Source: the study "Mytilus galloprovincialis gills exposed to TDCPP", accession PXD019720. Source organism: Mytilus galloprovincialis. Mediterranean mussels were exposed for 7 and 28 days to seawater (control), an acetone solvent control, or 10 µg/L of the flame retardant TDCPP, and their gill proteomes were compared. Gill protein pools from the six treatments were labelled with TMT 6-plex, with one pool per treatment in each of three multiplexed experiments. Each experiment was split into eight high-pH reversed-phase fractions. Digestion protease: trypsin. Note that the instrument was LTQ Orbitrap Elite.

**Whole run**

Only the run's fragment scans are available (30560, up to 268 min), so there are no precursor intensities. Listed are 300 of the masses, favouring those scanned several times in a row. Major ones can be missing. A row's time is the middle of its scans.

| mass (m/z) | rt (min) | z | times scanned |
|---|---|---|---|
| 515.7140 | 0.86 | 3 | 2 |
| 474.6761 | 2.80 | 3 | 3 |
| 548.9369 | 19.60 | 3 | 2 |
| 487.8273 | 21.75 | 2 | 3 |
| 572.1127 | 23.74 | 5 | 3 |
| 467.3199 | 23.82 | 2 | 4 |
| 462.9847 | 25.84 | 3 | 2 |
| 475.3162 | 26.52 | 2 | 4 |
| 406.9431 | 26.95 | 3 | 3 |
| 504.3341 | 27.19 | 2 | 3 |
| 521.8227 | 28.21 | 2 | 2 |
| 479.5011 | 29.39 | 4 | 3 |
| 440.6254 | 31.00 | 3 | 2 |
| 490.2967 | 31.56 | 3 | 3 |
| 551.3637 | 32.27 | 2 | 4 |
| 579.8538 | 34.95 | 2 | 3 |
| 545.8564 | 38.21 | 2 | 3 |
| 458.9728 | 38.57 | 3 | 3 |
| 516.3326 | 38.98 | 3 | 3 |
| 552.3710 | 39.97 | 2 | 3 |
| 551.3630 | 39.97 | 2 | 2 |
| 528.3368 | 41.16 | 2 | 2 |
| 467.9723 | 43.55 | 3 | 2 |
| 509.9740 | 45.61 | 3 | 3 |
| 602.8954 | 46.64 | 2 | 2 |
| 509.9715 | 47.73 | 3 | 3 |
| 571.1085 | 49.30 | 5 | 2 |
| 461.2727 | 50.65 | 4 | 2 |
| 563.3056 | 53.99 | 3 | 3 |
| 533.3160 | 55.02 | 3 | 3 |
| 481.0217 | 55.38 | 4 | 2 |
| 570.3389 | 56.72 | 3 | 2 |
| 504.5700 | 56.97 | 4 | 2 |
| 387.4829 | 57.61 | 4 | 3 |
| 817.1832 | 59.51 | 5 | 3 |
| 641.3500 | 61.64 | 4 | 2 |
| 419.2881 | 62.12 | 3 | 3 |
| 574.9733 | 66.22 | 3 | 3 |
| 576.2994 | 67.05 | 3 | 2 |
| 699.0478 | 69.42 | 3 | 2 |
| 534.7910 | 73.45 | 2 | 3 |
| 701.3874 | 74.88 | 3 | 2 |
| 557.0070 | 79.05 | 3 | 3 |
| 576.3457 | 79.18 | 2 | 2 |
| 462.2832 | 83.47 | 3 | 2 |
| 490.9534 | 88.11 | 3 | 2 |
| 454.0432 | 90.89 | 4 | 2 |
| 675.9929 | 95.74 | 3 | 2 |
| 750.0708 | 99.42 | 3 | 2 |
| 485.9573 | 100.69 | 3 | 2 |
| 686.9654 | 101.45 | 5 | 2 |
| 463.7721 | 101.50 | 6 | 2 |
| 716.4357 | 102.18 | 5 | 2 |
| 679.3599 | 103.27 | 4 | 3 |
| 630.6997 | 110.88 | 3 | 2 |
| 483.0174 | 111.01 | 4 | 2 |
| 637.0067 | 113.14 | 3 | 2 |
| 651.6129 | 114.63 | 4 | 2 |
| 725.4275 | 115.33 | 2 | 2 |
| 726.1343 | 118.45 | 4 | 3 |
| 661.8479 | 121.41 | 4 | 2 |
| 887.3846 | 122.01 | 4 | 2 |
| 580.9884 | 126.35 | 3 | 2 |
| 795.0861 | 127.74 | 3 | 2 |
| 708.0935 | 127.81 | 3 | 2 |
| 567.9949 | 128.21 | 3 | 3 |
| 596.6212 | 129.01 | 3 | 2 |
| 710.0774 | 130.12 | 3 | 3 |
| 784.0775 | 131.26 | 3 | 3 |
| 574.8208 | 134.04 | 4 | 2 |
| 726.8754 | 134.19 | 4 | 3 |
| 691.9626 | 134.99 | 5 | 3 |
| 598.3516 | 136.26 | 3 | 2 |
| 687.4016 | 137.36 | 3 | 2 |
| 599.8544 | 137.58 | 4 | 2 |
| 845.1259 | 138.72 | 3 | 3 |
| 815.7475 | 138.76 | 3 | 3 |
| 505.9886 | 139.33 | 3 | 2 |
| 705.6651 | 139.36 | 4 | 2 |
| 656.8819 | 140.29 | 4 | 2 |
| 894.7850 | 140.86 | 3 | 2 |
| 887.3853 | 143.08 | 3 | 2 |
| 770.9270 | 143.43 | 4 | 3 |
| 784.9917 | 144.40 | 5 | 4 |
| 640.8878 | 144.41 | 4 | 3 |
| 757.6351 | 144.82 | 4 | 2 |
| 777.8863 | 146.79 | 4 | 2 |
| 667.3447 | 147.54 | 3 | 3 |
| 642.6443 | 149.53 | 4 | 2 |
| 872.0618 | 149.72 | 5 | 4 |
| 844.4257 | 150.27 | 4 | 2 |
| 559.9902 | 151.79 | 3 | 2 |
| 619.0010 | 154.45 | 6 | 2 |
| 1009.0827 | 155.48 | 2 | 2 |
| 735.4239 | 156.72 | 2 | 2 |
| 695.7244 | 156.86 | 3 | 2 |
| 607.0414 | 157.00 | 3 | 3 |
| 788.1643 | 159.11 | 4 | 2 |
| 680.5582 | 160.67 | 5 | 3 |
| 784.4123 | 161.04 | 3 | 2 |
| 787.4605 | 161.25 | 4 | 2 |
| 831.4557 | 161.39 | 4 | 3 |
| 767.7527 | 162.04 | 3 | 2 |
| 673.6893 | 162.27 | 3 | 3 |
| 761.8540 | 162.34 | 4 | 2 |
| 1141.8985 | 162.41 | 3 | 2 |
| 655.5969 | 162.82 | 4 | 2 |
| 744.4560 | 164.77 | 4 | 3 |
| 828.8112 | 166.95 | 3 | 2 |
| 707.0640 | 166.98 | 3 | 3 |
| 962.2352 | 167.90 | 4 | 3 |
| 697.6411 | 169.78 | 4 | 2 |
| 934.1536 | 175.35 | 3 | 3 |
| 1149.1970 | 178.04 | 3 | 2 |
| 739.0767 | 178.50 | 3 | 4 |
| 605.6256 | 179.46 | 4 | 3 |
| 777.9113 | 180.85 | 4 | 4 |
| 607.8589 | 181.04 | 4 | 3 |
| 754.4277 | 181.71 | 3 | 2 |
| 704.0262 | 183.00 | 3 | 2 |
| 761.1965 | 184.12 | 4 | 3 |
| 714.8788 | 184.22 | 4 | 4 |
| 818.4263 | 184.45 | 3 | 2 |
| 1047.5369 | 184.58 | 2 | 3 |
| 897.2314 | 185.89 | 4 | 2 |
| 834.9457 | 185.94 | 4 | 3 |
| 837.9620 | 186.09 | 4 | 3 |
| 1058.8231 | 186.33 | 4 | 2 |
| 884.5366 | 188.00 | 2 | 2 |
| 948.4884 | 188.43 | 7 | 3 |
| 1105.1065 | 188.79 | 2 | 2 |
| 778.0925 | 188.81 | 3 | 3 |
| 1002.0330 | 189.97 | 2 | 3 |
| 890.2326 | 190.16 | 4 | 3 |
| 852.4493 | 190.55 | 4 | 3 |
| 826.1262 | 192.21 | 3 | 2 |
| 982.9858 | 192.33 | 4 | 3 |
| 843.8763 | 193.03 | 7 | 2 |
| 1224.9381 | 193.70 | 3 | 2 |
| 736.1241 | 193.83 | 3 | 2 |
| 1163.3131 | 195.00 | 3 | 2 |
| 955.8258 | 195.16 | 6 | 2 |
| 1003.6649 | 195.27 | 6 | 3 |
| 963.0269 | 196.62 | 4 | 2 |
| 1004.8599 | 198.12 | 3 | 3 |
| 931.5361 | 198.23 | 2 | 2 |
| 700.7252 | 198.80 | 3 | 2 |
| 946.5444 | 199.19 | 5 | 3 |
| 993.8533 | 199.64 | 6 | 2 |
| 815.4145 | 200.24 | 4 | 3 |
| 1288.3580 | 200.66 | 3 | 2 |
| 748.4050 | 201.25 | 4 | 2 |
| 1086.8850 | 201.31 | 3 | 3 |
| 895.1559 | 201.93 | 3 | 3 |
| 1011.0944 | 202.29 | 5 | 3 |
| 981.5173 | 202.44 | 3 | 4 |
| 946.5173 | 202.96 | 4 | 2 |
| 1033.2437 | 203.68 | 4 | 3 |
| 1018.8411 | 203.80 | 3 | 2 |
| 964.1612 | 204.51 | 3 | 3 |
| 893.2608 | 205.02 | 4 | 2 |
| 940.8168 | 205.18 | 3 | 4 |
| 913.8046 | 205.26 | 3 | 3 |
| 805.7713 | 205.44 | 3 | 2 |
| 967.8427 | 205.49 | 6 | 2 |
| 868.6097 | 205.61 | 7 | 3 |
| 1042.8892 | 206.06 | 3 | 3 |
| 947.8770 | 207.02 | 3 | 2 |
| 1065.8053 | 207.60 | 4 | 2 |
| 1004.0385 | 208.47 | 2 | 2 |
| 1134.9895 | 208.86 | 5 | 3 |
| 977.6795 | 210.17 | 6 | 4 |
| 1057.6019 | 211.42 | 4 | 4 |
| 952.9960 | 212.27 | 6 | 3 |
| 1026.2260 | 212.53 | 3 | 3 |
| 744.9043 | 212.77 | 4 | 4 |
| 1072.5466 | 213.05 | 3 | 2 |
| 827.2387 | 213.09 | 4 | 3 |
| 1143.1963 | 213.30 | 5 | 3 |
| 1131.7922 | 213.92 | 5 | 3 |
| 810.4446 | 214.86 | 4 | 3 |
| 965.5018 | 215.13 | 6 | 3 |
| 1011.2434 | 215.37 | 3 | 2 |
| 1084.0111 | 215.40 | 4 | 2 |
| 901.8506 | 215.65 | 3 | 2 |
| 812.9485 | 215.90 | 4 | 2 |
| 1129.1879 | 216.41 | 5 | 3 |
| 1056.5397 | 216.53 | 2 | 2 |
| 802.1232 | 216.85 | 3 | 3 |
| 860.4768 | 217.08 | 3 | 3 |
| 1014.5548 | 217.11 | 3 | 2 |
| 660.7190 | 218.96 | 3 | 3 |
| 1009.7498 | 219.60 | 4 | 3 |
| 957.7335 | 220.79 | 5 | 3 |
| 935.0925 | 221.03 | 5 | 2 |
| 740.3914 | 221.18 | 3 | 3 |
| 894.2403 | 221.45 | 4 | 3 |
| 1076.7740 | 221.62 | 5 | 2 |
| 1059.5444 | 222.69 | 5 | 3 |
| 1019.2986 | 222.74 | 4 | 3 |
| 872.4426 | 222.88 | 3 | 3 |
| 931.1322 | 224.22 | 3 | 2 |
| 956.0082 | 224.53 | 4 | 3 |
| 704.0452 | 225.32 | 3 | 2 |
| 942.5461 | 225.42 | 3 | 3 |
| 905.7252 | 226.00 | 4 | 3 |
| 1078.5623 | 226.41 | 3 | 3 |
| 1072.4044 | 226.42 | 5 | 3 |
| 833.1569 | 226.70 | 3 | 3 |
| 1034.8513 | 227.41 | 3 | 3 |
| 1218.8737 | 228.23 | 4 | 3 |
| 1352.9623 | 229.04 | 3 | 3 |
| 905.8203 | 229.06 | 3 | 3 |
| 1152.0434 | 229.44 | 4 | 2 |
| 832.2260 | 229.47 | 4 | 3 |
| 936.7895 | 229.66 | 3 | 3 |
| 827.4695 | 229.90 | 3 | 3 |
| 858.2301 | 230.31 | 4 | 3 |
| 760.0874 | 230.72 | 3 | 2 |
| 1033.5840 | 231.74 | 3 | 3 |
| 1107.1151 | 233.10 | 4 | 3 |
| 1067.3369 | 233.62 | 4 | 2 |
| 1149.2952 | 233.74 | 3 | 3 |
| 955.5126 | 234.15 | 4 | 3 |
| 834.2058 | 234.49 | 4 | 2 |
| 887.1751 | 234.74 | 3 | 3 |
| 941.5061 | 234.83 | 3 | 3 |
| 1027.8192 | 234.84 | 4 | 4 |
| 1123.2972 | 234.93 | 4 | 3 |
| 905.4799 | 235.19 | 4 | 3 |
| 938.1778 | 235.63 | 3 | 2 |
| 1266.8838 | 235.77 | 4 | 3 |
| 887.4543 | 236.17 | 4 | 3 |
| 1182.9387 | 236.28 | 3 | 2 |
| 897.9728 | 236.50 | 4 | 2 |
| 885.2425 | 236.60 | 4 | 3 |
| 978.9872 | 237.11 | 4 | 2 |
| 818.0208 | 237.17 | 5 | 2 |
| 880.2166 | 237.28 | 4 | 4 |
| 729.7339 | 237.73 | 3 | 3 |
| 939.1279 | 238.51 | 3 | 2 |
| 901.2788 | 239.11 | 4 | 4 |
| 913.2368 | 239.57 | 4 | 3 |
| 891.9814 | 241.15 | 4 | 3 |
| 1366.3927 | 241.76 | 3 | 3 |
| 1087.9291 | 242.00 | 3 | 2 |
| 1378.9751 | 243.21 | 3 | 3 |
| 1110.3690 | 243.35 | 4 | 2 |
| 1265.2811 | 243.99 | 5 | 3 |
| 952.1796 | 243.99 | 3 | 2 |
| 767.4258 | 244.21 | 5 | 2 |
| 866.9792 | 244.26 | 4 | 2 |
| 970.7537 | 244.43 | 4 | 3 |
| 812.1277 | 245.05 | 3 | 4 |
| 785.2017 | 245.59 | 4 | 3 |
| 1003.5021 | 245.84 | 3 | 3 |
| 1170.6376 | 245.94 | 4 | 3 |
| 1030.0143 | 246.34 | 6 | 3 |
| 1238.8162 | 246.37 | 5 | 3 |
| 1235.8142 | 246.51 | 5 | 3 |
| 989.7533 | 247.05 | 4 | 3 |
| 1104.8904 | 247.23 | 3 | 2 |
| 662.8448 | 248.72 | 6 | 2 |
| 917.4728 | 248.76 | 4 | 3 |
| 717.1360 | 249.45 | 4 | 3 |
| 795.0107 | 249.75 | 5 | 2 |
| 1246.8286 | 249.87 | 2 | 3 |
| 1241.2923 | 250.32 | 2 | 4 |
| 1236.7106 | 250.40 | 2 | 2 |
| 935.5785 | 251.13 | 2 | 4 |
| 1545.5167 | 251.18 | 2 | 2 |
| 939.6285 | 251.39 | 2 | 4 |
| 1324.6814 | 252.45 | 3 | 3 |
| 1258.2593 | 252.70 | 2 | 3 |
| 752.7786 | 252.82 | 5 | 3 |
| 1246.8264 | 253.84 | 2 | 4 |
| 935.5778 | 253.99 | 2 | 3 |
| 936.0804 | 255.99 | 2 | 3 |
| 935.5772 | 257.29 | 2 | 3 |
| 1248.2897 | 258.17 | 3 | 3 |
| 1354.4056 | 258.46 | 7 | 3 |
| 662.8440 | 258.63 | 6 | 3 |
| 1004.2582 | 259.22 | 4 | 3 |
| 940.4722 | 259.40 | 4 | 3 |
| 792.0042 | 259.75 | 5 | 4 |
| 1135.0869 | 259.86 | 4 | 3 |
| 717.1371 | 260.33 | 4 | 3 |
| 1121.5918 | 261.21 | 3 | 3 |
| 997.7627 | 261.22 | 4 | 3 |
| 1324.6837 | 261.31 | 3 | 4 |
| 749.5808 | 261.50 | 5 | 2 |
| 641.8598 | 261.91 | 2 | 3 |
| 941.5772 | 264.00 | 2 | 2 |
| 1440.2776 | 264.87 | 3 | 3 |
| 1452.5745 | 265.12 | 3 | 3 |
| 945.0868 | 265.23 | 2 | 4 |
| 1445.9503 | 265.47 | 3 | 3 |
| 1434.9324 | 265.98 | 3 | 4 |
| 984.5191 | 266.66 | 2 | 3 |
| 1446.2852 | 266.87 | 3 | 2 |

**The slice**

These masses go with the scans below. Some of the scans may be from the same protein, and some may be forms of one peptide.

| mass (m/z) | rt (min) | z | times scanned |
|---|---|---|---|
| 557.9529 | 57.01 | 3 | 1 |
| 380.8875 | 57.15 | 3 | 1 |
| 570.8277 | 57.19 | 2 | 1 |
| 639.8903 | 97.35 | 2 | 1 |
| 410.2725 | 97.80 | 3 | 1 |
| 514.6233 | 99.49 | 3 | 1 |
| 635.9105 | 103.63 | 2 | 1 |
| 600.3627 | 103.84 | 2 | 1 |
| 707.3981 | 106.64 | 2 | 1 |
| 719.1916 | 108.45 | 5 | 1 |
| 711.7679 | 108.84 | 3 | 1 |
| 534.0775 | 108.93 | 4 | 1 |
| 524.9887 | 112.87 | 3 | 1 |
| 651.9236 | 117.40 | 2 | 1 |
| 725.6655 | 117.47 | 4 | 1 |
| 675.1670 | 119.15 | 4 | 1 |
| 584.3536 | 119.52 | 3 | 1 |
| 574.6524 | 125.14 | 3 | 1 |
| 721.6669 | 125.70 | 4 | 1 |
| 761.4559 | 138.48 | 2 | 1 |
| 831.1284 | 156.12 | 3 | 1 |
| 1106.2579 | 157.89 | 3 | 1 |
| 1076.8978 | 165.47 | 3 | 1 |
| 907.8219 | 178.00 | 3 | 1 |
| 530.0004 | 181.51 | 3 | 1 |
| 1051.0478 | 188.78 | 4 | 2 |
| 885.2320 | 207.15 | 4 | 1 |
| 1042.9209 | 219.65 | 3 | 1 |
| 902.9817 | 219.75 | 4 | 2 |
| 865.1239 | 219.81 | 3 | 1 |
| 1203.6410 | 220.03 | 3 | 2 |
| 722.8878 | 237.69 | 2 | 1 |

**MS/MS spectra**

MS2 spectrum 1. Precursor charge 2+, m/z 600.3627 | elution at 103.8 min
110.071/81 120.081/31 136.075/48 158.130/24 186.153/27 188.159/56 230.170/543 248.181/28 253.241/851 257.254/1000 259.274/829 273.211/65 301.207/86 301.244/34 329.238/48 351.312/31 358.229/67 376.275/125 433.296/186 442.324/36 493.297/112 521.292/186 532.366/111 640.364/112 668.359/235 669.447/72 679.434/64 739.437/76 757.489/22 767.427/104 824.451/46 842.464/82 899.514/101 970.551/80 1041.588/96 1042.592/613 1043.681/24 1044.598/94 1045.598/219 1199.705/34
Possible sequences:
1. (+229.16)-AGYFVGK(+229.16), secure, 99%
From: PDZ domain-containing protein (MGAL_10B048500, A0A8B6EFB2)
Explained peaks: 376.275 [y1] | 433.296 [y2] | 532.366 [y3] | 679.434 [y4] | 899.514 [y6] | 301.207 [b1] | 358.229 [b2] | 521.292 [b3] | 668.359 [b4] | 767.427 [b5] | 824.451 [b6] | 273.211 [a1] | 493.297 [a3] | 640.364 [a4] | 739.437 [a5] | 120.081 [F immonium] | 136.075 [Y immonium] | 230.170 [tag ion]

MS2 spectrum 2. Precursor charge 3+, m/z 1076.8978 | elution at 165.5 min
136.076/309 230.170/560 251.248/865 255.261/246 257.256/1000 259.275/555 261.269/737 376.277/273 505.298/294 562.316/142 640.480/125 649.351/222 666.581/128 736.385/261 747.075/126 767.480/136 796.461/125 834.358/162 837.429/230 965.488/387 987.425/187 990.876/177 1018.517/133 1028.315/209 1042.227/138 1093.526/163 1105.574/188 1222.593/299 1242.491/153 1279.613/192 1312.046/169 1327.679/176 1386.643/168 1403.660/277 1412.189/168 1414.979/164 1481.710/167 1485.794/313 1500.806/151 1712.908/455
Possible sequences:
1. (+229.16)-FQGSSTQSTSYIGAVFNFNK(+229.16)DDK(+229.16), probable, 90%
From: a variant or close relative of Tumor necrosis factor ligand superfamily member 10 (MGAL_10B073140, A0A8B6DWZ2)
Explained peaks: 376.277 [y1] | 1485.794 [y8] | 1712.908 [y11] | 505.298 [b2] | 562.316 [b3] | 649.351 [b4] | 736.385 [b5] | 837.429 [b6] | 965.488 [b7] | 1403.660 [b11] | 1222.593 [b10-H2O] | 1386.643 [b11-NH3] | 136.076 [Y immonium] | 230.170 [tag ion]

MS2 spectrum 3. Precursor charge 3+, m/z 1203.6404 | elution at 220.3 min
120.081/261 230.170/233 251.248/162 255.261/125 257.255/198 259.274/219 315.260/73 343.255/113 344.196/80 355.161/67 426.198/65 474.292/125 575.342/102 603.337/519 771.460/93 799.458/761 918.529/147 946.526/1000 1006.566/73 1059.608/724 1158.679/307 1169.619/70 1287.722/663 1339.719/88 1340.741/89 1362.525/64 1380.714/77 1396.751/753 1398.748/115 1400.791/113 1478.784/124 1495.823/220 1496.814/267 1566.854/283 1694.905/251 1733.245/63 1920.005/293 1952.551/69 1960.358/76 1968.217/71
Possible sequences:
1. (+229.16)-IMEPVFLVEIQC(+57.02)PEQAVGGIYSC(+57.02)LNK(+229.16)R, secure, 99%
From: Elongation factor 2 (MGAL_10B026869, A0A8B6EYD8)
Explained peaks: 1006.566 [y6] | 1169.619 [y7] | 1339.719 [y9] | 1396.751 [y10] | 1495.823 [y11] | 1566.854 [y12] | 1694.905 [y13] | 343.255 [b1] | 474.292 [b2] | 603.337 [b3] | 799.458 [b5] | 946.526 [b6] | 1059.608 [b7] | 1158.679 [b8] | 1287.722 [b9] | 1400.791 [b10] | 1478.784 [y11-NH3] | 315.260 [a1] | 575.342 [a3] | 771.460 [a5] | 918.529 [a6] | 344.196 [int PVF] | 355.161 [int PEQ] | 426.198 [int PEQA] | 120.081 [F immonium] | 230.170 [tag ion] | 1496.814 [y11 isotope]

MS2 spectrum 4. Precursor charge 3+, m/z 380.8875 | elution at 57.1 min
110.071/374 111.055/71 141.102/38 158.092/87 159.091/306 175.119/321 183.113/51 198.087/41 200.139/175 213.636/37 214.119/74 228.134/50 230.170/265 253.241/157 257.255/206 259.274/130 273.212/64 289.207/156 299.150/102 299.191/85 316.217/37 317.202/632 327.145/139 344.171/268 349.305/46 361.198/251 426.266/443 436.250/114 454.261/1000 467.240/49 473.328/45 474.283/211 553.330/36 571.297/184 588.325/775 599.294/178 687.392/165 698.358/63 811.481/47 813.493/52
Possible sequences:
1. (+229.16)-SHVNIWR, secure, 99%
From: Uncharacterized protein (MGAL_10B005637, A0A8B6FYG0)
Explained peaks: 175.119 [y1] | 361.198 [y2] | 474.283 [y3] | 588.325 [y4] | 687.392 [y5] | 317.202 [b1] | 454.261 [b2] | 553.330 [b3] | 158.092 [y1-NH3] | 344.171 [y2-NH3] | 571.297 [y4-NH3] | 436.250 [b2-H2O] | 289.207 [a1] | 426.266 [a2] | 200.139 [int NI-CO] | 214.119 [int VN] | 228.134 [int NI] | 110.071 [H immonium] | 159.091 [W immonium] | 230.170 [tag ion]

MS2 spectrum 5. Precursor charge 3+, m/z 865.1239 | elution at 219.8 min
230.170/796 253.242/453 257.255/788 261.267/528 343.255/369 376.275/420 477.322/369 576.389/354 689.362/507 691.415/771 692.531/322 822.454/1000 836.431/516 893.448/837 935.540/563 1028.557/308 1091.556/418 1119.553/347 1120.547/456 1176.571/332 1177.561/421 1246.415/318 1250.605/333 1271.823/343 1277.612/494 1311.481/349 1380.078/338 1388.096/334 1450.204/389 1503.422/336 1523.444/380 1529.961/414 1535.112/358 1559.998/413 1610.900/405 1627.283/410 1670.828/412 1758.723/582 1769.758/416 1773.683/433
Possible sequences:
1. (+229.16)-IWC(+57.02)FGPEGTGPNLLMDVTK(+229.16), secure, 99%
From: Elongation factor 2 (MGAL_10B026869, A0A8B6EYD8)
Explained peaks: 376.275 [y1] | 477.322 [y2] | 576.389 [y3] | 691.415 [y4] | 822.454 [y5] | 935.540 [y6] | 343.255 [b1] | 689.362 [b3] | 836.431 [b4] | 893.448 [b5] | 1119.553 [b7] | 1176.571 [b8] | 1277.612 [b9] | 1091.556 [a7] | 230.170 [tag ion] | 1120.547 [b7 isotope]

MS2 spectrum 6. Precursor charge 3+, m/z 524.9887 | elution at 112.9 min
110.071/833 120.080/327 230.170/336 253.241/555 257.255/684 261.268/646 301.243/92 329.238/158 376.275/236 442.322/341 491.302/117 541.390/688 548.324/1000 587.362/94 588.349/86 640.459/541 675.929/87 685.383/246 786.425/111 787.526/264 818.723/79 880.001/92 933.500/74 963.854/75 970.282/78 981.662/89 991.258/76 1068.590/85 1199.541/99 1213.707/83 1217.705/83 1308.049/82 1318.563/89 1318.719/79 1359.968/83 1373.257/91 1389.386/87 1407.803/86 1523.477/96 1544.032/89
Possible sequences:
1. (+229.16)-VIVVFTHGDK(+229.16), secure, 99%
From: AIG1-type G domain-containing protein (MGAL_10B082948, A0A8B6DIW4)
Explained peaks: 376.275 [y1] | 491.302 [y2] | 548.324 [y3] | 685.383 [y4] | 786.425 [y5] | 933.500 [y6] | 329.238 [b1] | 442.322 [b2] | 541.390 [b3] | 640.459 [b4] | 787.526 [b5] | 301.243 [a1] | 110.071 [H immonium] | 120.080 [F immonium] | 230.170 [tag ion]

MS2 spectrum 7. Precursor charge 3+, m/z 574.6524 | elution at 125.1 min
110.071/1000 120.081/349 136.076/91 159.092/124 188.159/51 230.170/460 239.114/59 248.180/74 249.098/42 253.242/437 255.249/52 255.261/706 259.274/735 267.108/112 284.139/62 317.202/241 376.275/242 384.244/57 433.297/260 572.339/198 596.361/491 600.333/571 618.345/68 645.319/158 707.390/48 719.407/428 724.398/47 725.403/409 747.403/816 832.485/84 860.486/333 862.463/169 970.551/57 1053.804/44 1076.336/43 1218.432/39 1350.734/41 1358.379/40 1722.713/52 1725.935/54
Possible sequences:
1. (+229.16)-SPWFIHEYGK(+229.16), secure, 99%
From: Uncharacterized protein (MGAL_10B009474, A0A8B6FAK8)
Explained peaks: 376.275 [y1] | 433.297 [y2] | 596.361 [y3] | 725.403 [y4] | 862.463 [y5] | 317.202 [b1] | 600.333 [b3] | 747.403 [b4] | 860.486 [b5] | 707.390 [y4-H2O] | 572.339 [a3] | 719.407 [a4] | 832.485 [a5] | 239.114 [int HE-CO] | 249.098 [int HE-H2O] | 267.108 [int HE] | 284.139 [int PW] | 110.071 [H immonium] | 120.081 [F immonium] | 136.076 [Y immonium] | 159.092 [W immonium] | 230.170 [tag ion]

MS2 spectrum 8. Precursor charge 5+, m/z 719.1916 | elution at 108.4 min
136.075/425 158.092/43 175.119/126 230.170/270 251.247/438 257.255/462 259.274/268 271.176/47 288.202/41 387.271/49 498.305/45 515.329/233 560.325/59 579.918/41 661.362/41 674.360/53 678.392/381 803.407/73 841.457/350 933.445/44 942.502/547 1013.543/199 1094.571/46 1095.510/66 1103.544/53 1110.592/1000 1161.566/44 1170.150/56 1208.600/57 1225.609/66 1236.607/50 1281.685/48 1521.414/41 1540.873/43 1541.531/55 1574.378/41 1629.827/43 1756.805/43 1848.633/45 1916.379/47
Possible sequences:
1. (+229.16)-K(+229.16)K(+229.16)PAC(+57.02)DYEENSK(+229.16)DPATYYQVLR, probable, 90%
From: Uncharacterized protein (MGAL_10B005637, A0A8B6FYG0)
Explained peaks: 175.119 [y1] | 288.202 [y2] | 387.271 [y3] | 515.329 [y4] | 678.392 [y5] | 841.457 [y6] | 942.502 [y7] | 1013.543 [y8] | 1110.592 [y9] | 1225.609 [y10] | 158.092 [y1-NH3] | 271.176 [y2-NH3] | 498.305 [y4-NH3] | 661.362 [y5-NH3] | 1208.600 [y10-NH3] | 1281.685 [b14-NH3²⁺] | 560.325 [int SK(+229.16)D] | 136.075 [Y immonium] | 230.170 [tag ion]

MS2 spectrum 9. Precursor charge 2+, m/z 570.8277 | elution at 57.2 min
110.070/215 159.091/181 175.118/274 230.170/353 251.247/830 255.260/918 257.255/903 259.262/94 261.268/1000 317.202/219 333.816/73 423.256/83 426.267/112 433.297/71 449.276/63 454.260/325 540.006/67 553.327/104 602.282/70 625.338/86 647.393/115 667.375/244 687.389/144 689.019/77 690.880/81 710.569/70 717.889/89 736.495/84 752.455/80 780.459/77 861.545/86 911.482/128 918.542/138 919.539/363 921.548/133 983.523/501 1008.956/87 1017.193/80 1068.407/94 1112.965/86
Same neutral mass as scan 4, in a different charge state and at about the same time. Shared peaks include scan 4's b1, b2, b3, y1 and y5.
Possible sequences:
1. (+229.16)-SHVNIWR, secure, 98%
From: Uncharacterized protein (MGAL_10B005637, A0A8B6FYG0)
Explained peaks: 175.118 [y1] | 687.389 [y5] | 317.202 [b1] | 454.260 [b2] | 553.327 [b3] | 667.375 [b4] | 780.459 [b5] | 426.267 [a2] | 752.455 [a5] | 110.070 [H immonium] | 159.091 [W immonium] | 230.170 [tag ion]

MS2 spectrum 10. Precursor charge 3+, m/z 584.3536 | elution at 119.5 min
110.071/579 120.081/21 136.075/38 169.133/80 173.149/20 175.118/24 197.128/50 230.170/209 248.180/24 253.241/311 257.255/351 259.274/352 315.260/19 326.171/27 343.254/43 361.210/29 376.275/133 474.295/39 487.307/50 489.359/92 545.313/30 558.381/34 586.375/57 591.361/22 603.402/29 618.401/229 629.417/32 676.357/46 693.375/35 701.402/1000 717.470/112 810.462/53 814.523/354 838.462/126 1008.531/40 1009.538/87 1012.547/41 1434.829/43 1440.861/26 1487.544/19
Possible sequences:
1. (+229.16)-ISGVDHVPVELK(+229.16), secure, 99%
From: Uncharacterized protein (MGAL_10B009474, A0A8B6FAK8)
Explained peaks: 376.275 [y1] | 489.359 [y2] | 618.401 [y3] | 717.470 [y4] | 814.523 [y5] | 343.254 [b1] | 487.307 [b3] | 586.375 [b4] | 701.402 [b5] | 838.462 [b6] | 315.260 [a1] | 558.381 [a4] | 810.462 [a6] | 169.133 [int VP-CO] | 197.128 [int VP] | 326.171 [int PVE] | 110.071 [H immonium] | 230.170 [tag ion]

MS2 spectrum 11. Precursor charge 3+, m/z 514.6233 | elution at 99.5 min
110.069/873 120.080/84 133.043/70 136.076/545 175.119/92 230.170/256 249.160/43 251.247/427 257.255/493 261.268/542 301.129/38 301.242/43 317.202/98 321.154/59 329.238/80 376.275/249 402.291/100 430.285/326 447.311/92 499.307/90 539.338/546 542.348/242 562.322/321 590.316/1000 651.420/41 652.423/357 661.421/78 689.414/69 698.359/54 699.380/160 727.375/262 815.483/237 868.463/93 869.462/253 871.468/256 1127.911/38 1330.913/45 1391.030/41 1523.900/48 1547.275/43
Possible sequences:
1. (+229.16)-SLC(+57.02)HYLYK(+229.16), secure, 99%
From: Tumor necrosis factor ligand superfamily member 10 (MGAL_10B073140, A0A8B6DWZ2)
Explained peaks: 376.275 [y1] | 539.338 [y2] | 652.423 [y3] | 815.483 [y4] | 317.202 [b1] | 430.285 [b2] | 590.316 [b3] | 727.375 [b4] | 402.291 [a2] | 562.322 [a3] | 699.380 [a4] | 301.129 [int HY] | 110.069 [H immonium] | 133.043 [C(cam) immonium] | 136.076 [Y immonium] | 230.170 [tag ion]

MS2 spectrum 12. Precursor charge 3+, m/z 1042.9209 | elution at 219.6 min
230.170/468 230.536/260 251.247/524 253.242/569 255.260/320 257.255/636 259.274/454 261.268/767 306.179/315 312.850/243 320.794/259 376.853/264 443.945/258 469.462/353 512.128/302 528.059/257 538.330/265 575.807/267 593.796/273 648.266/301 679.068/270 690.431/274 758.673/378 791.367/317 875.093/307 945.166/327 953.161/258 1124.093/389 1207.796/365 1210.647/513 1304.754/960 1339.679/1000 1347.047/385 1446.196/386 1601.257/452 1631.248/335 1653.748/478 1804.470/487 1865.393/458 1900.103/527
Possible sequences:
1. (+229.16)-K(+229.16)VGIAFDDVLASLEFVNC(+57.02)QSVK(+229.16), uncertain, 60%
From: Adenylyl cyclase-associated protein (MGAL_10B040903, A0A8B6D2D4), if the peptide is right
Explained peaks: 690.431 [y4] | 1210.647 [y8] | 1339.679 [y9] | 1304.754 [b8] | 1900.103 [b14-NH3] | 230.170 [tag ion]

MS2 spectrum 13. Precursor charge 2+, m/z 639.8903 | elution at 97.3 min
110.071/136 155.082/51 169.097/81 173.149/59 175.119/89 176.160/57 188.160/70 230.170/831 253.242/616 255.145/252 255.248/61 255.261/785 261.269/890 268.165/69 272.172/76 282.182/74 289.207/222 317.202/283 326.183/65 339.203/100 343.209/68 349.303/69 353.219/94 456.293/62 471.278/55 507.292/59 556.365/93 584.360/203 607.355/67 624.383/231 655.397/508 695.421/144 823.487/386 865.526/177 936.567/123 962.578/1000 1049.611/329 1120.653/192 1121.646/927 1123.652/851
Possible sequences:
1. (+229.16)-SPGLAPALAPR, secure, 99%
From: PDZ domain-containing protein (MGAL_10B048500, A0A8B6EFB2)
Explained peaks: 175.119 [y1] | 272.172 [y2] | 343.209 [y3] | 456.293 [y4] | 624.383 [y6] | 695.421 [y7] | 865.526 [y9] | 962.578 [y10] | 317.202 [b1] | 471.278 [b3] | 584.360 [b4] | 655.397 [b5] | 823.487 [b7] | 936.567 [b8] | 255.145 [y2-NH3] | 326.183 [y3-NH3] | 607.355 [y6-NH3] | 289.207 [a1] | 556.365 [a4] | 268.165 [int PGL] | 282.182 [int LAP] | 339.203 [int PGLA] | 353.219 [int LAPA] | 507.292 [int PGLAPA] | 230.170 [tag ion]

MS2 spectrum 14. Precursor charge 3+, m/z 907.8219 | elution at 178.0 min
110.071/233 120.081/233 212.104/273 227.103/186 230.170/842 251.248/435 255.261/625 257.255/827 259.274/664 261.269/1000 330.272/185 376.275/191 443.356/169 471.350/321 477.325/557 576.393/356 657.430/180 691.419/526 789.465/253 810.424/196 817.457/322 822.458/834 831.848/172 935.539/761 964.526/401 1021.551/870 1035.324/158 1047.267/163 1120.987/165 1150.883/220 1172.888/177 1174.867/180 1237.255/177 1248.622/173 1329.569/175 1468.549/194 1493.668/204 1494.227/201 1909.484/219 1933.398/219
Compared with scan 5, the neutral mass is about 128.09 Da heavier. Shared peaks include that scan's y1, y2, y3, y4, y5 and y6. Shifted by that mass: that scan's b1 to 471.350 (b2 here), b3 to 817.457 (b4 here), b4 to 964.526 (b5 here), b5 to 1021.551 (b6 here).
Possible sequences:
1. K(+229.16)IWC(+57.02)FGPEGTGPNLLMDVTK(+229.16), secure, 98%
From: Elongation factor 2 (MGAL_10B026869, A0A8B6EYD8)
Explained peaks: 376.275 [y1] | 477.325 [y2] | 576.393 [y3] | 691.419 [y4] | 822.458 [y5] | 935.539 [y6] | 471.350 [b2] | 657.430 [b3] | 817.457 [b4] | 964.526 [b5] | 1021.551 [b6] | 330.272 [a1] | 443.356 [a2] | 789.465 [a4] | 212.104 [int PN] | 227.103 [int PE] | 120.081 [F immonium] | 230.170 [tag ion]

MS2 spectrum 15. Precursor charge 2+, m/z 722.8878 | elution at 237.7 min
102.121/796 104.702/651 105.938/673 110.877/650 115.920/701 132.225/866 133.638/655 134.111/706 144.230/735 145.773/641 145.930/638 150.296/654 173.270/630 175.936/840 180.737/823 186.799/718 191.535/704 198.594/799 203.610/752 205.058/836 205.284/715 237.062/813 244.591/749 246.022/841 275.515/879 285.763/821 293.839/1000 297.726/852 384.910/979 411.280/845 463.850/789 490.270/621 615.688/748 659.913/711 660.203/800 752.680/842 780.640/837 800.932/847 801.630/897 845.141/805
Possible sequences: unassigned

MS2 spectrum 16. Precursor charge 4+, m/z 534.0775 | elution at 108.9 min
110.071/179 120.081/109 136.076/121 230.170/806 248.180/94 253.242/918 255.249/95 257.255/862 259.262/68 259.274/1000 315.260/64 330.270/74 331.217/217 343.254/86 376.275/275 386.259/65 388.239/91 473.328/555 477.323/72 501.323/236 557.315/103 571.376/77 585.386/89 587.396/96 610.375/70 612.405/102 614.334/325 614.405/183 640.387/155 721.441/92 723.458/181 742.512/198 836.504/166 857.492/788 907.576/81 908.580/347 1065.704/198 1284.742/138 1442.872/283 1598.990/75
Possible sequences:
1. (+229.16)-TPEGINVK(+229.16)PVYTK(+229.16), secure, 99%
From: methylmalonyl-CoA mutase (MGAL_10B076692, A0A8B6HIH7)
Explained peaks: 376.275 [y1] | 477.323 [y2] | 640.387 [y3] | 836.504 [y5] | 331.217 [b1] | 557.315 [b3] | 614.334 [b4] | 721.441 [y4-H2O] | 136.076 [Y immonium] | 230.170 [tag ion]
Another precursor seems to contribute: (+229.16)-TGILQDIRPK(+229.16) (3+, m/z 533.67): 388.239 [b2] | 473.328 [y2] | 501.323 [b3] | 614.405 [b4] | 742.512 [y4] | 857.492 [b6]

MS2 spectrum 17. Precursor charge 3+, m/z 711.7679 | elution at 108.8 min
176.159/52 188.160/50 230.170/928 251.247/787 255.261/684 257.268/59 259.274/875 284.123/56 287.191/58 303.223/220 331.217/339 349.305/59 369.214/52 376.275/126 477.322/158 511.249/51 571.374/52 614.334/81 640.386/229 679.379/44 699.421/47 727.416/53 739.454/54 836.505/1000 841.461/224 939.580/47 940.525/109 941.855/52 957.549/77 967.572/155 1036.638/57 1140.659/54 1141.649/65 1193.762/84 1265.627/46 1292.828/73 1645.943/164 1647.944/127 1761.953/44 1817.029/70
Same neutral mass as scan 16, in a different charge state and at about the same time. Recurring here: scan 16's b1, b4, y1, y2, y3 and y5.
Possible sequences:
1. (+229.16)-TPEGINVK(+229.16)PVYTK(+229.16), secure, 99%
From: methylmalonyl-CoA mutase (MGAL_10B076692, A0A8B6HIH7)
Explained peaks: 376.275 [y1] | 477.322 [y2] | 640.386 [y3] | 739.454 [y4] | 836.505 [y5] | 1193.762 [y6] | 1292.828 [y7] | 331.217 [b1] | 614.334 [b4] | 727.416 [b5] | 841.461 [b6] | 940.525 [b7] | 303.223 [a1] | 699.421 [a5] | 284.123 [int PEG] | 511.249 [int PEGIN] | 571.374 [int NVK(+229.16)] | 230.170 [tag ion]

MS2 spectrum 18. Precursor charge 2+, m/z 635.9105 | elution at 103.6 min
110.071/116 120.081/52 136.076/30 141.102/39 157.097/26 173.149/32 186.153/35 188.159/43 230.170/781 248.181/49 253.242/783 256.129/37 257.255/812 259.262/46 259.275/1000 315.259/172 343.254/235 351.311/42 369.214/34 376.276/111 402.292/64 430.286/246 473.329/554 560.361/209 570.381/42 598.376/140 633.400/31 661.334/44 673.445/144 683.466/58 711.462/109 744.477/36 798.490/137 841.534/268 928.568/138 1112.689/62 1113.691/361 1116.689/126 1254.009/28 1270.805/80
Possible sequences:
1. (+229.16)-LSPALSPK(+229.16), secure, 99%
From: PDZ domain-containing protein (MGAL_10B048500, A0A8B6EFB2)
Explained peaks: 376.276 [y1] | 473.329 [y2] | 560.361 [y3] | 673.445 [y4] | 744.477 [y5] | 841.534 [y6] | 928.568 [y7] | 343.254 [b1] | 430.286 [b2] | 598.376 [b4] | 711.462 [b5] | 798.490 [b6] | 315.259 [a1] | 402.292 [a2] | 570.381 [a4] | 683.466 [a5] | 1270.805 [p] | 256.129 [int SPA] | 369.214 [int SPAL] | 230.170 [tag ion]

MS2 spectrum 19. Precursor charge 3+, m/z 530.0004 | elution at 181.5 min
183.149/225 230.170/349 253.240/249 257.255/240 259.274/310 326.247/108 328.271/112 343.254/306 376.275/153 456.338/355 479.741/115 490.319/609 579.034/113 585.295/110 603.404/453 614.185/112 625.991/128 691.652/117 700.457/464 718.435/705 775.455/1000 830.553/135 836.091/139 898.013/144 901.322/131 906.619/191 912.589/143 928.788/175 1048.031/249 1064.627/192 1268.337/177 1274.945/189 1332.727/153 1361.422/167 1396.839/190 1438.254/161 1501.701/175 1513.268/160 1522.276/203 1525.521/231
Possible sequences:
1. (+229.16)-LLFDGIPLNK(+229.16), secure, 99%
From: methylmalonyl-CoA mutase (MGAL_10B076692, A0A8B6HIH7)
Explained peaks: 376.275 [y1] | 490.319 [y2] | 700.457 [y4] | 343.254 [b1] | 456.338 [b2] | 603.404 [b3] | 718.435 [b4] | 775.455 [b5] | 230.170 [tag ion]

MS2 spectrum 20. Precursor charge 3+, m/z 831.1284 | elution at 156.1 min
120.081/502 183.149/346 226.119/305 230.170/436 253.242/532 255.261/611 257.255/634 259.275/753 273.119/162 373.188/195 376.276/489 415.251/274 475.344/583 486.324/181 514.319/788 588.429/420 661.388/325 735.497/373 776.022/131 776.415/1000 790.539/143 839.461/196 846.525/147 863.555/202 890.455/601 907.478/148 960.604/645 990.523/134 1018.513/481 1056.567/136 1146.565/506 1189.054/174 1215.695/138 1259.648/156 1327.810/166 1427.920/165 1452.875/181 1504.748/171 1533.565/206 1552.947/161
Possible sequences:
1. (+229.16)-GQVFDNQQIGNTPQFIVK(+229.16), secure, 99%
From: Elongation factor 2 (MGAL_10B026869, A0A8B6EYD8)
Explained peaks: 376.276 [y1] | 475.344 [y2] | 588.429 [y3] | 735.497 [y4] | 863.555 [y5] | 960.604 [y6] | 415.251 [b2] | 514.319 [b3] | 661.388 [b4] | 776.415 [b5] | 890.455 [b6] | 1018.513 [b7] | 1146.565 [b8] | 1259.648 [b9] | 846.525 [y5-NH3] | 1215.695 [y9-NH3] | 907.478 [y14-NH3²⁺] | 486.324 [a3] | 990.523 [a7] | 226.119 [int PQ] | 273.119 [int GNT] | 373.188 [int PQF] | 120.081 [F immonium] | 230.170 [tag ion]

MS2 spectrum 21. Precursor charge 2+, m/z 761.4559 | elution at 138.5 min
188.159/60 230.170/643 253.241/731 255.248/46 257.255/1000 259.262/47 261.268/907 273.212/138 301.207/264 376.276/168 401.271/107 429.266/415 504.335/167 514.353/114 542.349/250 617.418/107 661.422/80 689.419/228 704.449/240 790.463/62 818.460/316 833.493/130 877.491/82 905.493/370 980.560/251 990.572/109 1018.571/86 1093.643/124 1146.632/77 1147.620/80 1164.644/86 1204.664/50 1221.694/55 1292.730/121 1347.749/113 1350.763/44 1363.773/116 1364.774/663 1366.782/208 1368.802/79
Possible sequences:
1. (+229.16)-AQLFESLQK(+229.16), secure, 99%
From: Adenylyl cyclase-associated protein (MGAL_10B040903, A0A8B6D2D4)
Explained peaks: 376.276 [y1] | 504.335 [y2] | 617.418 [y3] | 704.449 [y4] | 833.493 [y5] | 980.560 [y6] | 1093.643 [y7] | 1221.694 [y8] | 301.207 [b1] | 429.266 [b2] | 542.349 [b3] | 689.419 [b4] | 818.460 [b5] | 905.493 [b6] | 1018.571 [b7] | 1146.632 [b8] | 273.212 [a1] | 401.271 [a2] | 514.353 [a3] | 661.422 [a4] | 790.463 [a5] | 877.491 [a6] | 230.170 [tag ion]

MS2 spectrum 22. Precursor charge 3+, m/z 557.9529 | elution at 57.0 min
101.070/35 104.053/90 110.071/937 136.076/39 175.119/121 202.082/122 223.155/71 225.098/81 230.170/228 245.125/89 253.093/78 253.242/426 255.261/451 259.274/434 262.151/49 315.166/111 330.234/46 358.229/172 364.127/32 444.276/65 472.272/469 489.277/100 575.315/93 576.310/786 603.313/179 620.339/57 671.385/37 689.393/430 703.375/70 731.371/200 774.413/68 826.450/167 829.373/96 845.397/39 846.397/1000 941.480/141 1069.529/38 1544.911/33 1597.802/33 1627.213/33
Possible sequences: unidentified

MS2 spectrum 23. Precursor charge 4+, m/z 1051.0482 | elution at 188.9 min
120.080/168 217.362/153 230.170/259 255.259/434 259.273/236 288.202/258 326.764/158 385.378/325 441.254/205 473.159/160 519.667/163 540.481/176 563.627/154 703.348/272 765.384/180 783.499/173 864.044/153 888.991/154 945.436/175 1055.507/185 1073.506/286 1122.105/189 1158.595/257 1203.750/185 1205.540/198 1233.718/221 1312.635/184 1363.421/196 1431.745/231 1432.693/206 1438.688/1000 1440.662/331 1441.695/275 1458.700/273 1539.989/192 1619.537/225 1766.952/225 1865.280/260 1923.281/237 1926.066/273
Possible sequences:
1. RGQVFDNQQIGNTPQFIVK(+229.16)SYLPVNESFGFTGDLR, uncertain, 60%
From: Elongation factor 2 (MGAL_10B026869, A0A8B6EYD8), if the peptide is right
Explained peaks: 288.202 [y2] | 765.384 [y7] | 1438.688 [y13] | 441.254 [b4] | 703.348 [b6] | 1073.506 [b9] | 1458.700 [b13] | 120.080 [F immonium] | 230.170 [tag ion]

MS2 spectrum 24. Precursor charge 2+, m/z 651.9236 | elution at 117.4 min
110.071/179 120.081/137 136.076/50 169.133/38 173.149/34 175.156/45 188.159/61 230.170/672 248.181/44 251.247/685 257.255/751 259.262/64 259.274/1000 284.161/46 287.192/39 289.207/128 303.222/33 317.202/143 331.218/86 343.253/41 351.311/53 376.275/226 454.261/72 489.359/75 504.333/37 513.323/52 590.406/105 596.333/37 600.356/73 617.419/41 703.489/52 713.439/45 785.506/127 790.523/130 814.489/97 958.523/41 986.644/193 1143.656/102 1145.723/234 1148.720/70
Possible sequences:
1. (+229.16)-SPVSLTIK(+229.16), secure, 99%
From: Uncharacterized protein (MGAL_10B009474, A0A8B6FAK8)
Explained peaks: 376.275 [y1] | 489.359 [y2] | 590.406 [y3] | 703.489 [y4] | 790.523 [y5] | 986.644 [y7] | 317.202 [b1] | 513.323 [b3] | 600.356 [b4] | 713.439 [b5] | 814.489 [b6] | 289.207 [a1] | 284.161 [int PVS] | 230.170 [tag ion]

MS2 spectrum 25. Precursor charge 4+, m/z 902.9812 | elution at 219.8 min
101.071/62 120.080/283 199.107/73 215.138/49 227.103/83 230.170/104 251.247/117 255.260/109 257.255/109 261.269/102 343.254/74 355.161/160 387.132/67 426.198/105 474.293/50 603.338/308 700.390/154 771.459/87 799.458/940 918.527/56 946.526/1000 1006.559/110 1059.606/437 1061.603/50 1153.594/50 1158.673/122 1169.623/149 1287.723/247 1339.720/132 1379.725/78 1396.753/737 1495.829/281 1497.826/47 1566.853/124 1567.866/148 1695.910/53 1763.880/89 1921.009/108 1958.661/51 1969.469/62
Same neutral mass as scan 3, in a different charge state. Shared peaks include scan 3's b8, b9, y6, y7, y9, y10, y11 and y12.
Possible sequences:
1. (+229.16)-IMEPVFLVEIQC(+57.02)PEQAVGGIYSC(+57.02)LNK(+229.16)R, secure, 99%
From: Elongation factor 2 (MGAL_10B026869, A0A8B6EYD8)
Explained peaks: 1006.559 [y6] | 1169.623 [y7] | 1339.720 [y9] | 1396.753 [y10] | 1495.829 [y11] | 1566.853 [y12] | 1921.009 [y15] | 343.254 [b1] | 474.293 [b2] | 603.338 [b3] | 700.390 [b4] | 799.458 [b5] | 946.526 [b6] | 1059.606 [b7] | 1158.673 [b8] | 1287.723 [b9] | 1379.725 [y10-NH3] | 771.459 [a5] | 918.527 [a6] | 199.107 [int EP-CO] | 227.103 [int EP] | 355.161 [int PEQ] | 387.132 [int C(+57.02)PE] | 426.198 [int PEQA] | 101.071 [Q immonium] | 120.080 [F immonium] | 230.170 [tag ion] | 1567.866 [y12 isotope]

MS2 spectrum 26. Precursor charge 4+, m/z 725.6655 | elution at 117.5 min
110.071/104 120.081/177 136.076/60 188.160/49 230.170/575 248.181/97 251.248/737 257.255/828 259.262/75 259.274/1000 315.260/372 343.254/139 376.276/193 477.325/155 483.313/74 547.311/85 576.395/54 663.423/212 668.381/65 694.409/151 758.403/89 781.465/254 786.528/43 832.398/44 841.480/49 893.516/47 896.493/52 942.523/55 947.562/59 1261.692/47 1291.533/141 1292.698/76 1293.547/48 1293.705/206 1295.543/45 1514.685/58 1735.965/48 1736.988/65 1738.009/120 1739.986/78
Possible sequences:
1. (+229.16)-IM(+15.99)GPNFTPGK(+229.16)K(+229.16)EDLYEK(+229.16), secure, 99%
From: Elongation factor 2 (MGAL_10B026869, A0A8B6EYD8)
Explained peaks: 376.276 [y1] | 668.381 [y3] | 781.465 [y4] | 896.493 [y5] | 947.562 [y10²⁺] | 343.254 [b1] | 547.311 [b3] | 758.403 [b5] | 483.313 [b3-CH4SO] | 694.409 [b5-CH4SO] | 841.480 [b6-CH4SO] | 942.523 [b7-CH4SO] | 315.260 [a1] | 120.081 [F immonium] | 136.076 [Y immonium] | 230.170 [tag ion]

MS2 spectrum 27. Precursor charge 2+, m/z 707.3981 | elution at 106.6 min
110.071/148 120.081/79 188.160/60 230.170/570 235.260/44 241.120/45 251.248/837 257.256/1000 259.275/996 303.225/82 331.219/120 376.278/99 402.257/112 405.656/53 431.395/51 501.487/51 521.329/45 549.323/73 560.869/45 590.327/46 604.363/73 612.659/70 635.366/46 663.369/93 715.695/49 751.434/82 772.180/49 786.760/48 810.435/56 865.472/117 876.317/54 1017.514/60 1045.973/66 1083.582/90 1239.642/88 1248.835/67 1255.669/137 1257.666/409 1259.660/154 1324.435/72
Possible sequences:
1. (+229.16)-TAFNFNNK(+229.16), secure, 99%
From: PDZ domain-containing protein (MGAL_10B048500, A0A8B6EFB2)
Explained peaks: 376.278 [y1] | 604.363 [y3] | 751.434 [y4] | 865.472 [y5] | 1083.582 [y7] | 331.219 [b1] | 402.257 [b2] | 549.323 [b3] | 663.369 [b4] | 810.435 [b5] | 303.225 [a1] | 521.329 [a3] | 120.081 [F immonium] | 230.170 [tag ion]

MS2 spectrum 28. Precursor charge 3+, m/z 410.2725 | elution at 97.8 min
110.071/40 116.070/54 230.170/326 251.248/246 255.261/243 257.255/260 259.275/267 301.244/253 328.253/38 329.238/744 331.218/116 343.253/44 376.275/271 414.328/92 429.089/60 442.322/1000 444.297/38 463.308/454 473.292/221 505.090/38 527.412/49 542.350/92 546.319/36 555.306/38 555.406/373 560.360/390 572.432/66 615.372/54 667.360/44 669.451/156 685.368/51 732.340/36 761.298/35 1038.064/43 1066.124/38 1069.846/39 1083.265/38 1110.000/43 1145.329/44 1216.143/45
Possible sequences:
1. (+229.16)-VIINPSK(+229.16), secure, 99%
From: Tumor necrosis factor ligand superfamily member 10 (MGAL_10B073140, A0A8B6DWZ2)
Explained peaks: 376.275 [y1] | 463.308 [y2] | 560.360 [y3] | 329.238 [b1] | 442.322 [b2] | 555.406 [b3] | 669.451 [b4] | 542.350 [y3-H2O] | 301.244 [a1] | 414.328 [a2] | 527.412 [a3] | 230.170 [tag ion]

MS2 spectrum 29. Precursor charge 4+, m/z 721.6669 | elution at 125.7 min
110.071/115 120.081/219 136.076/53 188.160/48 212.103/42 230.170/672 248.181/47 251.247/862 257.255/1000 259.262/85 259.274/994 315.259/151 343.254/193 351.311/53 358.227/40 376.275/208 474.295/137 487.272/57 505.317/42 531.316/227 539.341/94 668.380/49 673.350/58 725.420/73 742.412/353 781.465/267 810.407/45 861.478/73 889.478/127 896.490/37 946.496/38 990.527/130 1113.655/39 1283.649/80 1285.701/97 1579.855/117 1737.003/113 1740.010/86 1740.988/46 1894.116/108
Compared with scan 26, the neutral mass is about 15.99 Da lighter. Shared peaks include scan 26's b1, y1, y3, y4 and y5. Shifted by that mass: scan 26's b3 to 531.316, b5 to 742.412.
Possible sequences:
1. (+229.16)-IMGPNFTPGK(+229.16)K(+229.16)EDLYEK(+229.16), secure, 99%
From: Elongation factor 2 (MGAL_10B026869, A0A8B6EYD8)
Explained peaks: 376.275 [y1] | 505.317 [y2] | 668.380 [y3] | 781.465 [y4] | 896.490 [y5] | 1894.116 [y10] | 343.254 [b1] | 474.295 [b2] | 531.316 [b3] | 742.412 [b5] | 889.478 [b6] | 990.527 [b7] | 315.259 [a1] | 861.478 [a6] | 120.081 [F immonium] | 136.076 [Y immonium] | 230.170 [tag ion]

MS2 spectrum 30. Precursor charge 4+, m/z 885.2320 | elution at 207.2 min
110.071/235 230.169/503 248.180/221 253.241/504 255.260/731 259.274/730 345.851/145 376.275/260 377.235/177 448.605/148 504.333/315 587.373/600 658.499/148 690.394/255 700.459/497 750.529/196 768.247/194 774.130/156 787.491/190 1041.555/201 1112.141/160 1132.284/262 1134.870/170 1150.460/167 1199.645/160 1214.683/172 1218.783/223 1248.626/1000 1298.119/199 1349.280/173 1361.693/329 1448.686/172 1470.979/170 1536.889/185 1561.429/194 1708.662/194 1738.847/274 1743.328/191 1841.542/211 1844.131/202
Possible sequences:
1. (+229.16)-FPLISGSDSDLIVVSSQRPFSIIC(+57.02)GEQK(+229.16), probable, 90%
From: PDZ domain-containing protein (MGAL_10B048500, A0A8B6EFB2)
Explained peaks: 376.275 [y1] | 504.333 [y2] | 690.394 [y4] | 377.235 [b1] | 587.373 [b3] | 700.459 [b4] | 787.491 [b5] | 1248.626 [b10] | 1361.693 [b11] | 230.169 [tag ion]

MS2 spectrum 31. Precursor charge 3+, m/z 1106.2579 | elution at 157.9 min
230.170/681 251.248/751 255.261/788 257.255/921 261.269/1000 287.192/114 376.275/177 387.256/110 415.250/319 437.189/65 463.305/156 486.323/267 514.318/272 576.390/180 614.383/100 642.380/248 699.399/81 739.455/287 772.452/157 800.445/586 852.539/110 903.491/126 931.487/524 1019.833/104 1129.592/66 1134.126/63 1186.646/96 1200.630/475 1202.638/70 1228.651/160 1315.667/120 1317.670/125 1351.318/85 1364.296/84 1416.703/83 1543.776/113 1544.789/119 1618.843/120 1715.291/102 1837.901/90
Possible sequences:
1. (+229.16)-GQVQGTMPTVSIDK(+229.16)TDGC(+57.02)MIYLSK(+229.16), secure, 99%
From: Adenylyl cyclase-associated protein (MGAL_10B040903, A0A8B6D2D4)
Explained peaks: 376.275 [y1] | 463.305 [y2] | 576.390 [y3] | 739.455 [y4] | 852.539 [y5] | 1200.630 [y8] | 1416.703 [y10] | 287.192 [b1] | 415.250 [b2] | 514.318 [b3] | 642.380 [b4] | 699.399 [b5] | 800.445 [b6] | 931.487 [b7] | 1129.592 [b9] | 1228.651 [b10] | 387.256 [a2] | 486.323 [a3] | 614.383 [a4] | 772.452 [a6] | 903.491 [a7] | 230.170 [tag ion]

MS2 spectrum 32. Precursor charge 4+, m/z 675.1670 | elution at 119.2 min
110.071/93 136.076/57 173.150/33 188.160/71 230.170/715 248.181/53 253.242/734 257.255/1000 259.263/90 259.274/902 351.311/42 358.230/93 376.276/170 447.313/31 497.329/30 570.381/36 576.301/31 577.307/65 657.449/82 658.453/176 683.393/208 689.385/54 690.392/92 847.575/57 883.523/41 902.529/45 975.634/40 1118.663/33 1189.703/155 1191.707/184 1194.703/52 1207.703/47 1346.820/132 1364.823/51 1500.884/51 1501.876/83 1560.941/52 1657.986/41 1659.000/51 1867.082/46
Possible sequences:
1. (+229.16)-PVAADK(+229.16)PPVFELQNK(+229.16)K(+229.16), probable, 90%
From: Adenylyl cyclase-associated protein (MGAL_10B040903, A0A8B6D2D4)
Explained peaks: 376.276 [y1] | 847.575 [y3] | 975.634 [y4] | 1364.823 [y7] | 1560.941 [y9] | 1657.986 [y10] | 497.329 [b3] | 683.393 [b5] | 1346.820 [y7-H2O] | 230.170 [tag ion] | 1659.000 [y10 isotope]

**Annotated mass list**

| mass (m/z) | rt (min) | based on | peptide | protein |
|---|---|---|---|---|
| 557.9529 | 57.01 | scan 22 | unlabelled | - |
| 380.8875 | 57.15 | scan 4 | (+229.16)-SHVNIWR | Uncharacterized protein (A0A8B6FYG0) |
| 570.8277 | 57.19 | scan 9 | (+229.16)-SHVNIWR | Uncharacterized protein (A0A8B6FYG0) |
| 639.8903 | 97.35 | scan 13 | (+229.16)-SPGLAPALAPR | PDZ domain-containing protein (A0A8B6EFB2) |
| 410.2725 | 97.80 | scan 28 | (+229.16)-VIINPSK(+229.16) | Tumor necrosis factor ligand superfamily member 10 (A0A8B6DWZ2) |
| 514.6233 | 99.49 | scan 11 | (+229.16)-SLC(+57.02)HYLYK(+229.16) | Tumor necrosis factor ligand superfamily member 10 (A0A8B6DWZ2) |
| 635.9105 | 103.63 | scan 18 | (+229.16)-LSPALSPK(+229.16) | PDZ domain-containing protein (A0A8B6EFB2) |
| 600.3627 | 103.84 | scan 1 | (+229.16)-AGYFVGK(+229.16) | PDZ domain-containing protein (A0A8B6EFB2) |
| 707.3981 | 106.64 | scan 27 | (+229.16)-TAFNFNNK(+229.16) | PDZ domain-containing protein (A0A8B6EFB2) |
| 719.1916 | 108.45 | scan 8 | (+229.16)-K(+229.16)K(+229.16)PAC(+57.02)DYEENSK(+229.16)DPATYYQVLR | Uncharacterized protein (A0A8B6FYG0) |
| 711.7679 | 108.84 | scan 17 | (+229.16)-TPEGINVK(+229.16)PVYTK(+229.16) | methylmalonyl-CoA mutase (A0A8B6HIH7) |
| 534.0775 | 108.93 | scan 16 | (+229.16)-TPEGINVK(+229.16)PVYTK(+229.16) | methylmalonyl-CoA mutase (A0A8B6HIH7) |
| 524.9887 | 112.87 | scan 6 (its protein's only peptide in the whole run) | (+229.16)-VIVVFTHGDK(+229.16) | AIG1-type G domain-containing protein (A0A8B6DIW4) (rests on one peptide) |
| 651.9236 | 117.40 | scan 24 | (+229.16)-SPVSLTIK(+229.16) | Uncharacterized protein (A0A8B6FAK8) |
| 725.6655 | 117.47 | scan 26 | (+229.16)-IM(+15.99)GPNFTPGK(+229.16)K(+229.16)EDLYEK(+229.16) | Elongation factor 2 (A0A8B6EYD8) |
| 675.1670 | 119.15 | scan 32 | (+229.16)-PVAADK(+229.16)PPVFELQNK(+229.16)K(+229.16) | Adenylyl cyclase-associated protein (A0A8B6D2D4) |
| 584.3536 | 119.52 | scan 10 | (+229.16)-ISGVDHVPVELK(+229.16) | Uncharacterized protein (A0A8B6FAK8) |
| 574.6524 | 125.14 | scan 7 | (+229.16)-SPWFIHEYGK(+229.16) | Uncharacterized protein (A0A8B6FAK8) |
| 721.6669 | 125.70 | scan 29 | (+229.16)-IMGPNFTPGK(+229.16)K(+229.16)EDLYEK(+229.16) | Elongation factor 2 (A0A8B6EYD8) |
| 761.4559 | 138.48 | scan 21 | (+229.16)-AQLFESLQK(+229.16) | Adenylyl cyclase-associated protein (A0A8B6D2D4) |
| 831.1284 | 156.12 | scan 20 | (+229.16)-GQVFDNQQIGNTPQFIVK(+229.16) | Elongation factor 2 (A0A8B6EYD8) |
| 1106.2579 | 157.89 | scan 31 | (+229.16)-GQVQGTMPTVSIDK(+229.16)TDGC(+57.02)MIYLSK(+229.16) | Adenylyl cyclase-associated protein (A0A8B6D2D4) |
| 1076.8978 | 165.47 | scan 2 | (+229.16)-FQGSSTQSTSYIGAVFNFNK(+229.16)DDK(+229.16) | a variant or close relative of Tumor necrosis factor ligand superfamily member 10 (A0A8B6DWZ2) |
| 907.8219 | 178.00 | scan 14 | K(+229.16)IWC(+57.02)FGPEGTGPNLLMDVTK(+229.16) | Elongation factor 2 (A0A8B6EYD8) |
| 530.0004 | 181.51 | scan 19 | (+229.16)-LLFDGIPLNK(+229.16) | methylmalonyl-CoA mutase (A0A8B6HIH7) |
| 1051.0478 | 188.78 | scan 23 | RGQVFDNQQIGNTPQFIVK(+229.16)SYLPVNESFGFTGDLR (uncertain) | Elongation factor 2 (A0A8B6EYD8), if the peptide is right |
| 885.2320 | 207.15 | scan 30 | (+229.16)-FPLISGSDSDLIVVSSQRPFSIIC(+57.02)GEQK(+229.16) | PDZ domain-containing protein (A0A8B6EFB2) |
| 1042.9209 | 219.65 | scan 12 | (+229.16)-K(+229.16)VGIAFDDVLASLEFVNC(+57.02)QSVK(+229.16) (uncertain) | Adenylyl cyclase-associated protein (A0A8B6D2D4), if the peptide is right |
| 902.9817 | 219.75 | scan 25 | (+229.16)-IMEPVFLVEIQC(+57.02)PEQAVGGIYSC(+57.02)LNK(+229.16)R | Elongation factor 2 (A0A8B6EYD8) |
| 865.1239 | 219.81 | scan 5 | (+229.16)-IWC(+57.02)FGPEGTGPNLLMDVTK(+229.16) | Elongation factor 2 (A0A8B6EYD8) |
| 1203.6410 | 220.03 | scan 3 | (+229.16)-IMEPVFLVEIQC(+57.02)PEQAVGGIYSC(+57.02)LNK(+229.16)R | Elongation factor 2 (A0A8B6EYD8) |
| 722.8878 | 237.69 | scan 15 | unlabelled | - |

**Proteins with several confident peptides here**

- Scans 1, 13, 18, 27 and 30: 5 peptides of PDZ domain-containing protein (MGAL_10B048500, A0A8B6EFB2). These scans cover residues 1909-1916, 1979-1989, 2201-2208, 2219-2225 and 2626-2653 of its 2924 residues.
- Scans 2, 11 and 28: 3 peptides of Tumor necrosis factor ligand superfamily member 10 (MGAL_10B073140, A0A8B6DWZ2) or of its close relatives.
- Scans 3, 5, 14, 20, 25, 26 and 29: 5 peptides of Elongation factor 2 (MGAL_10B026869, A0A8B6EYD8). These scans cover residues 413-429, 632-651, 724-750 and 752-769 of its 842 residues. Scan 23 may belong here too.
- Scans 4, 8 and 9: 2 peptides of Uncharacterized protein (MGAL_10B005637, A0A8B6FYG0). These scans cover residues 788-809 and 890-896 of its 1011 residues.
- Scans 7, 10 and 24: 3 peptides of Uncharacterized protein (MGAL_10B009474, A0A8B6FAK8). These scans cover residues 133-142, 236-247 and 337-344 of its 379 residues.
- Scans 16, 17 and 19: 2 peptides of methylmalonyl-CoA mutase (MGAL_10B076692, A0A8B6HIH7). These scans cover residues 58-70 and 167-176 of its 746 residues.
- Scans 21, 31 and 32: 3 peptides of Adenylyl cyclase-associated protein (MGAL_10B040903, A0A8B6D2D4). These scans cover residues 163-171, 227-242 and 313-336 of its 388 residues. Scan 12 may belong here too.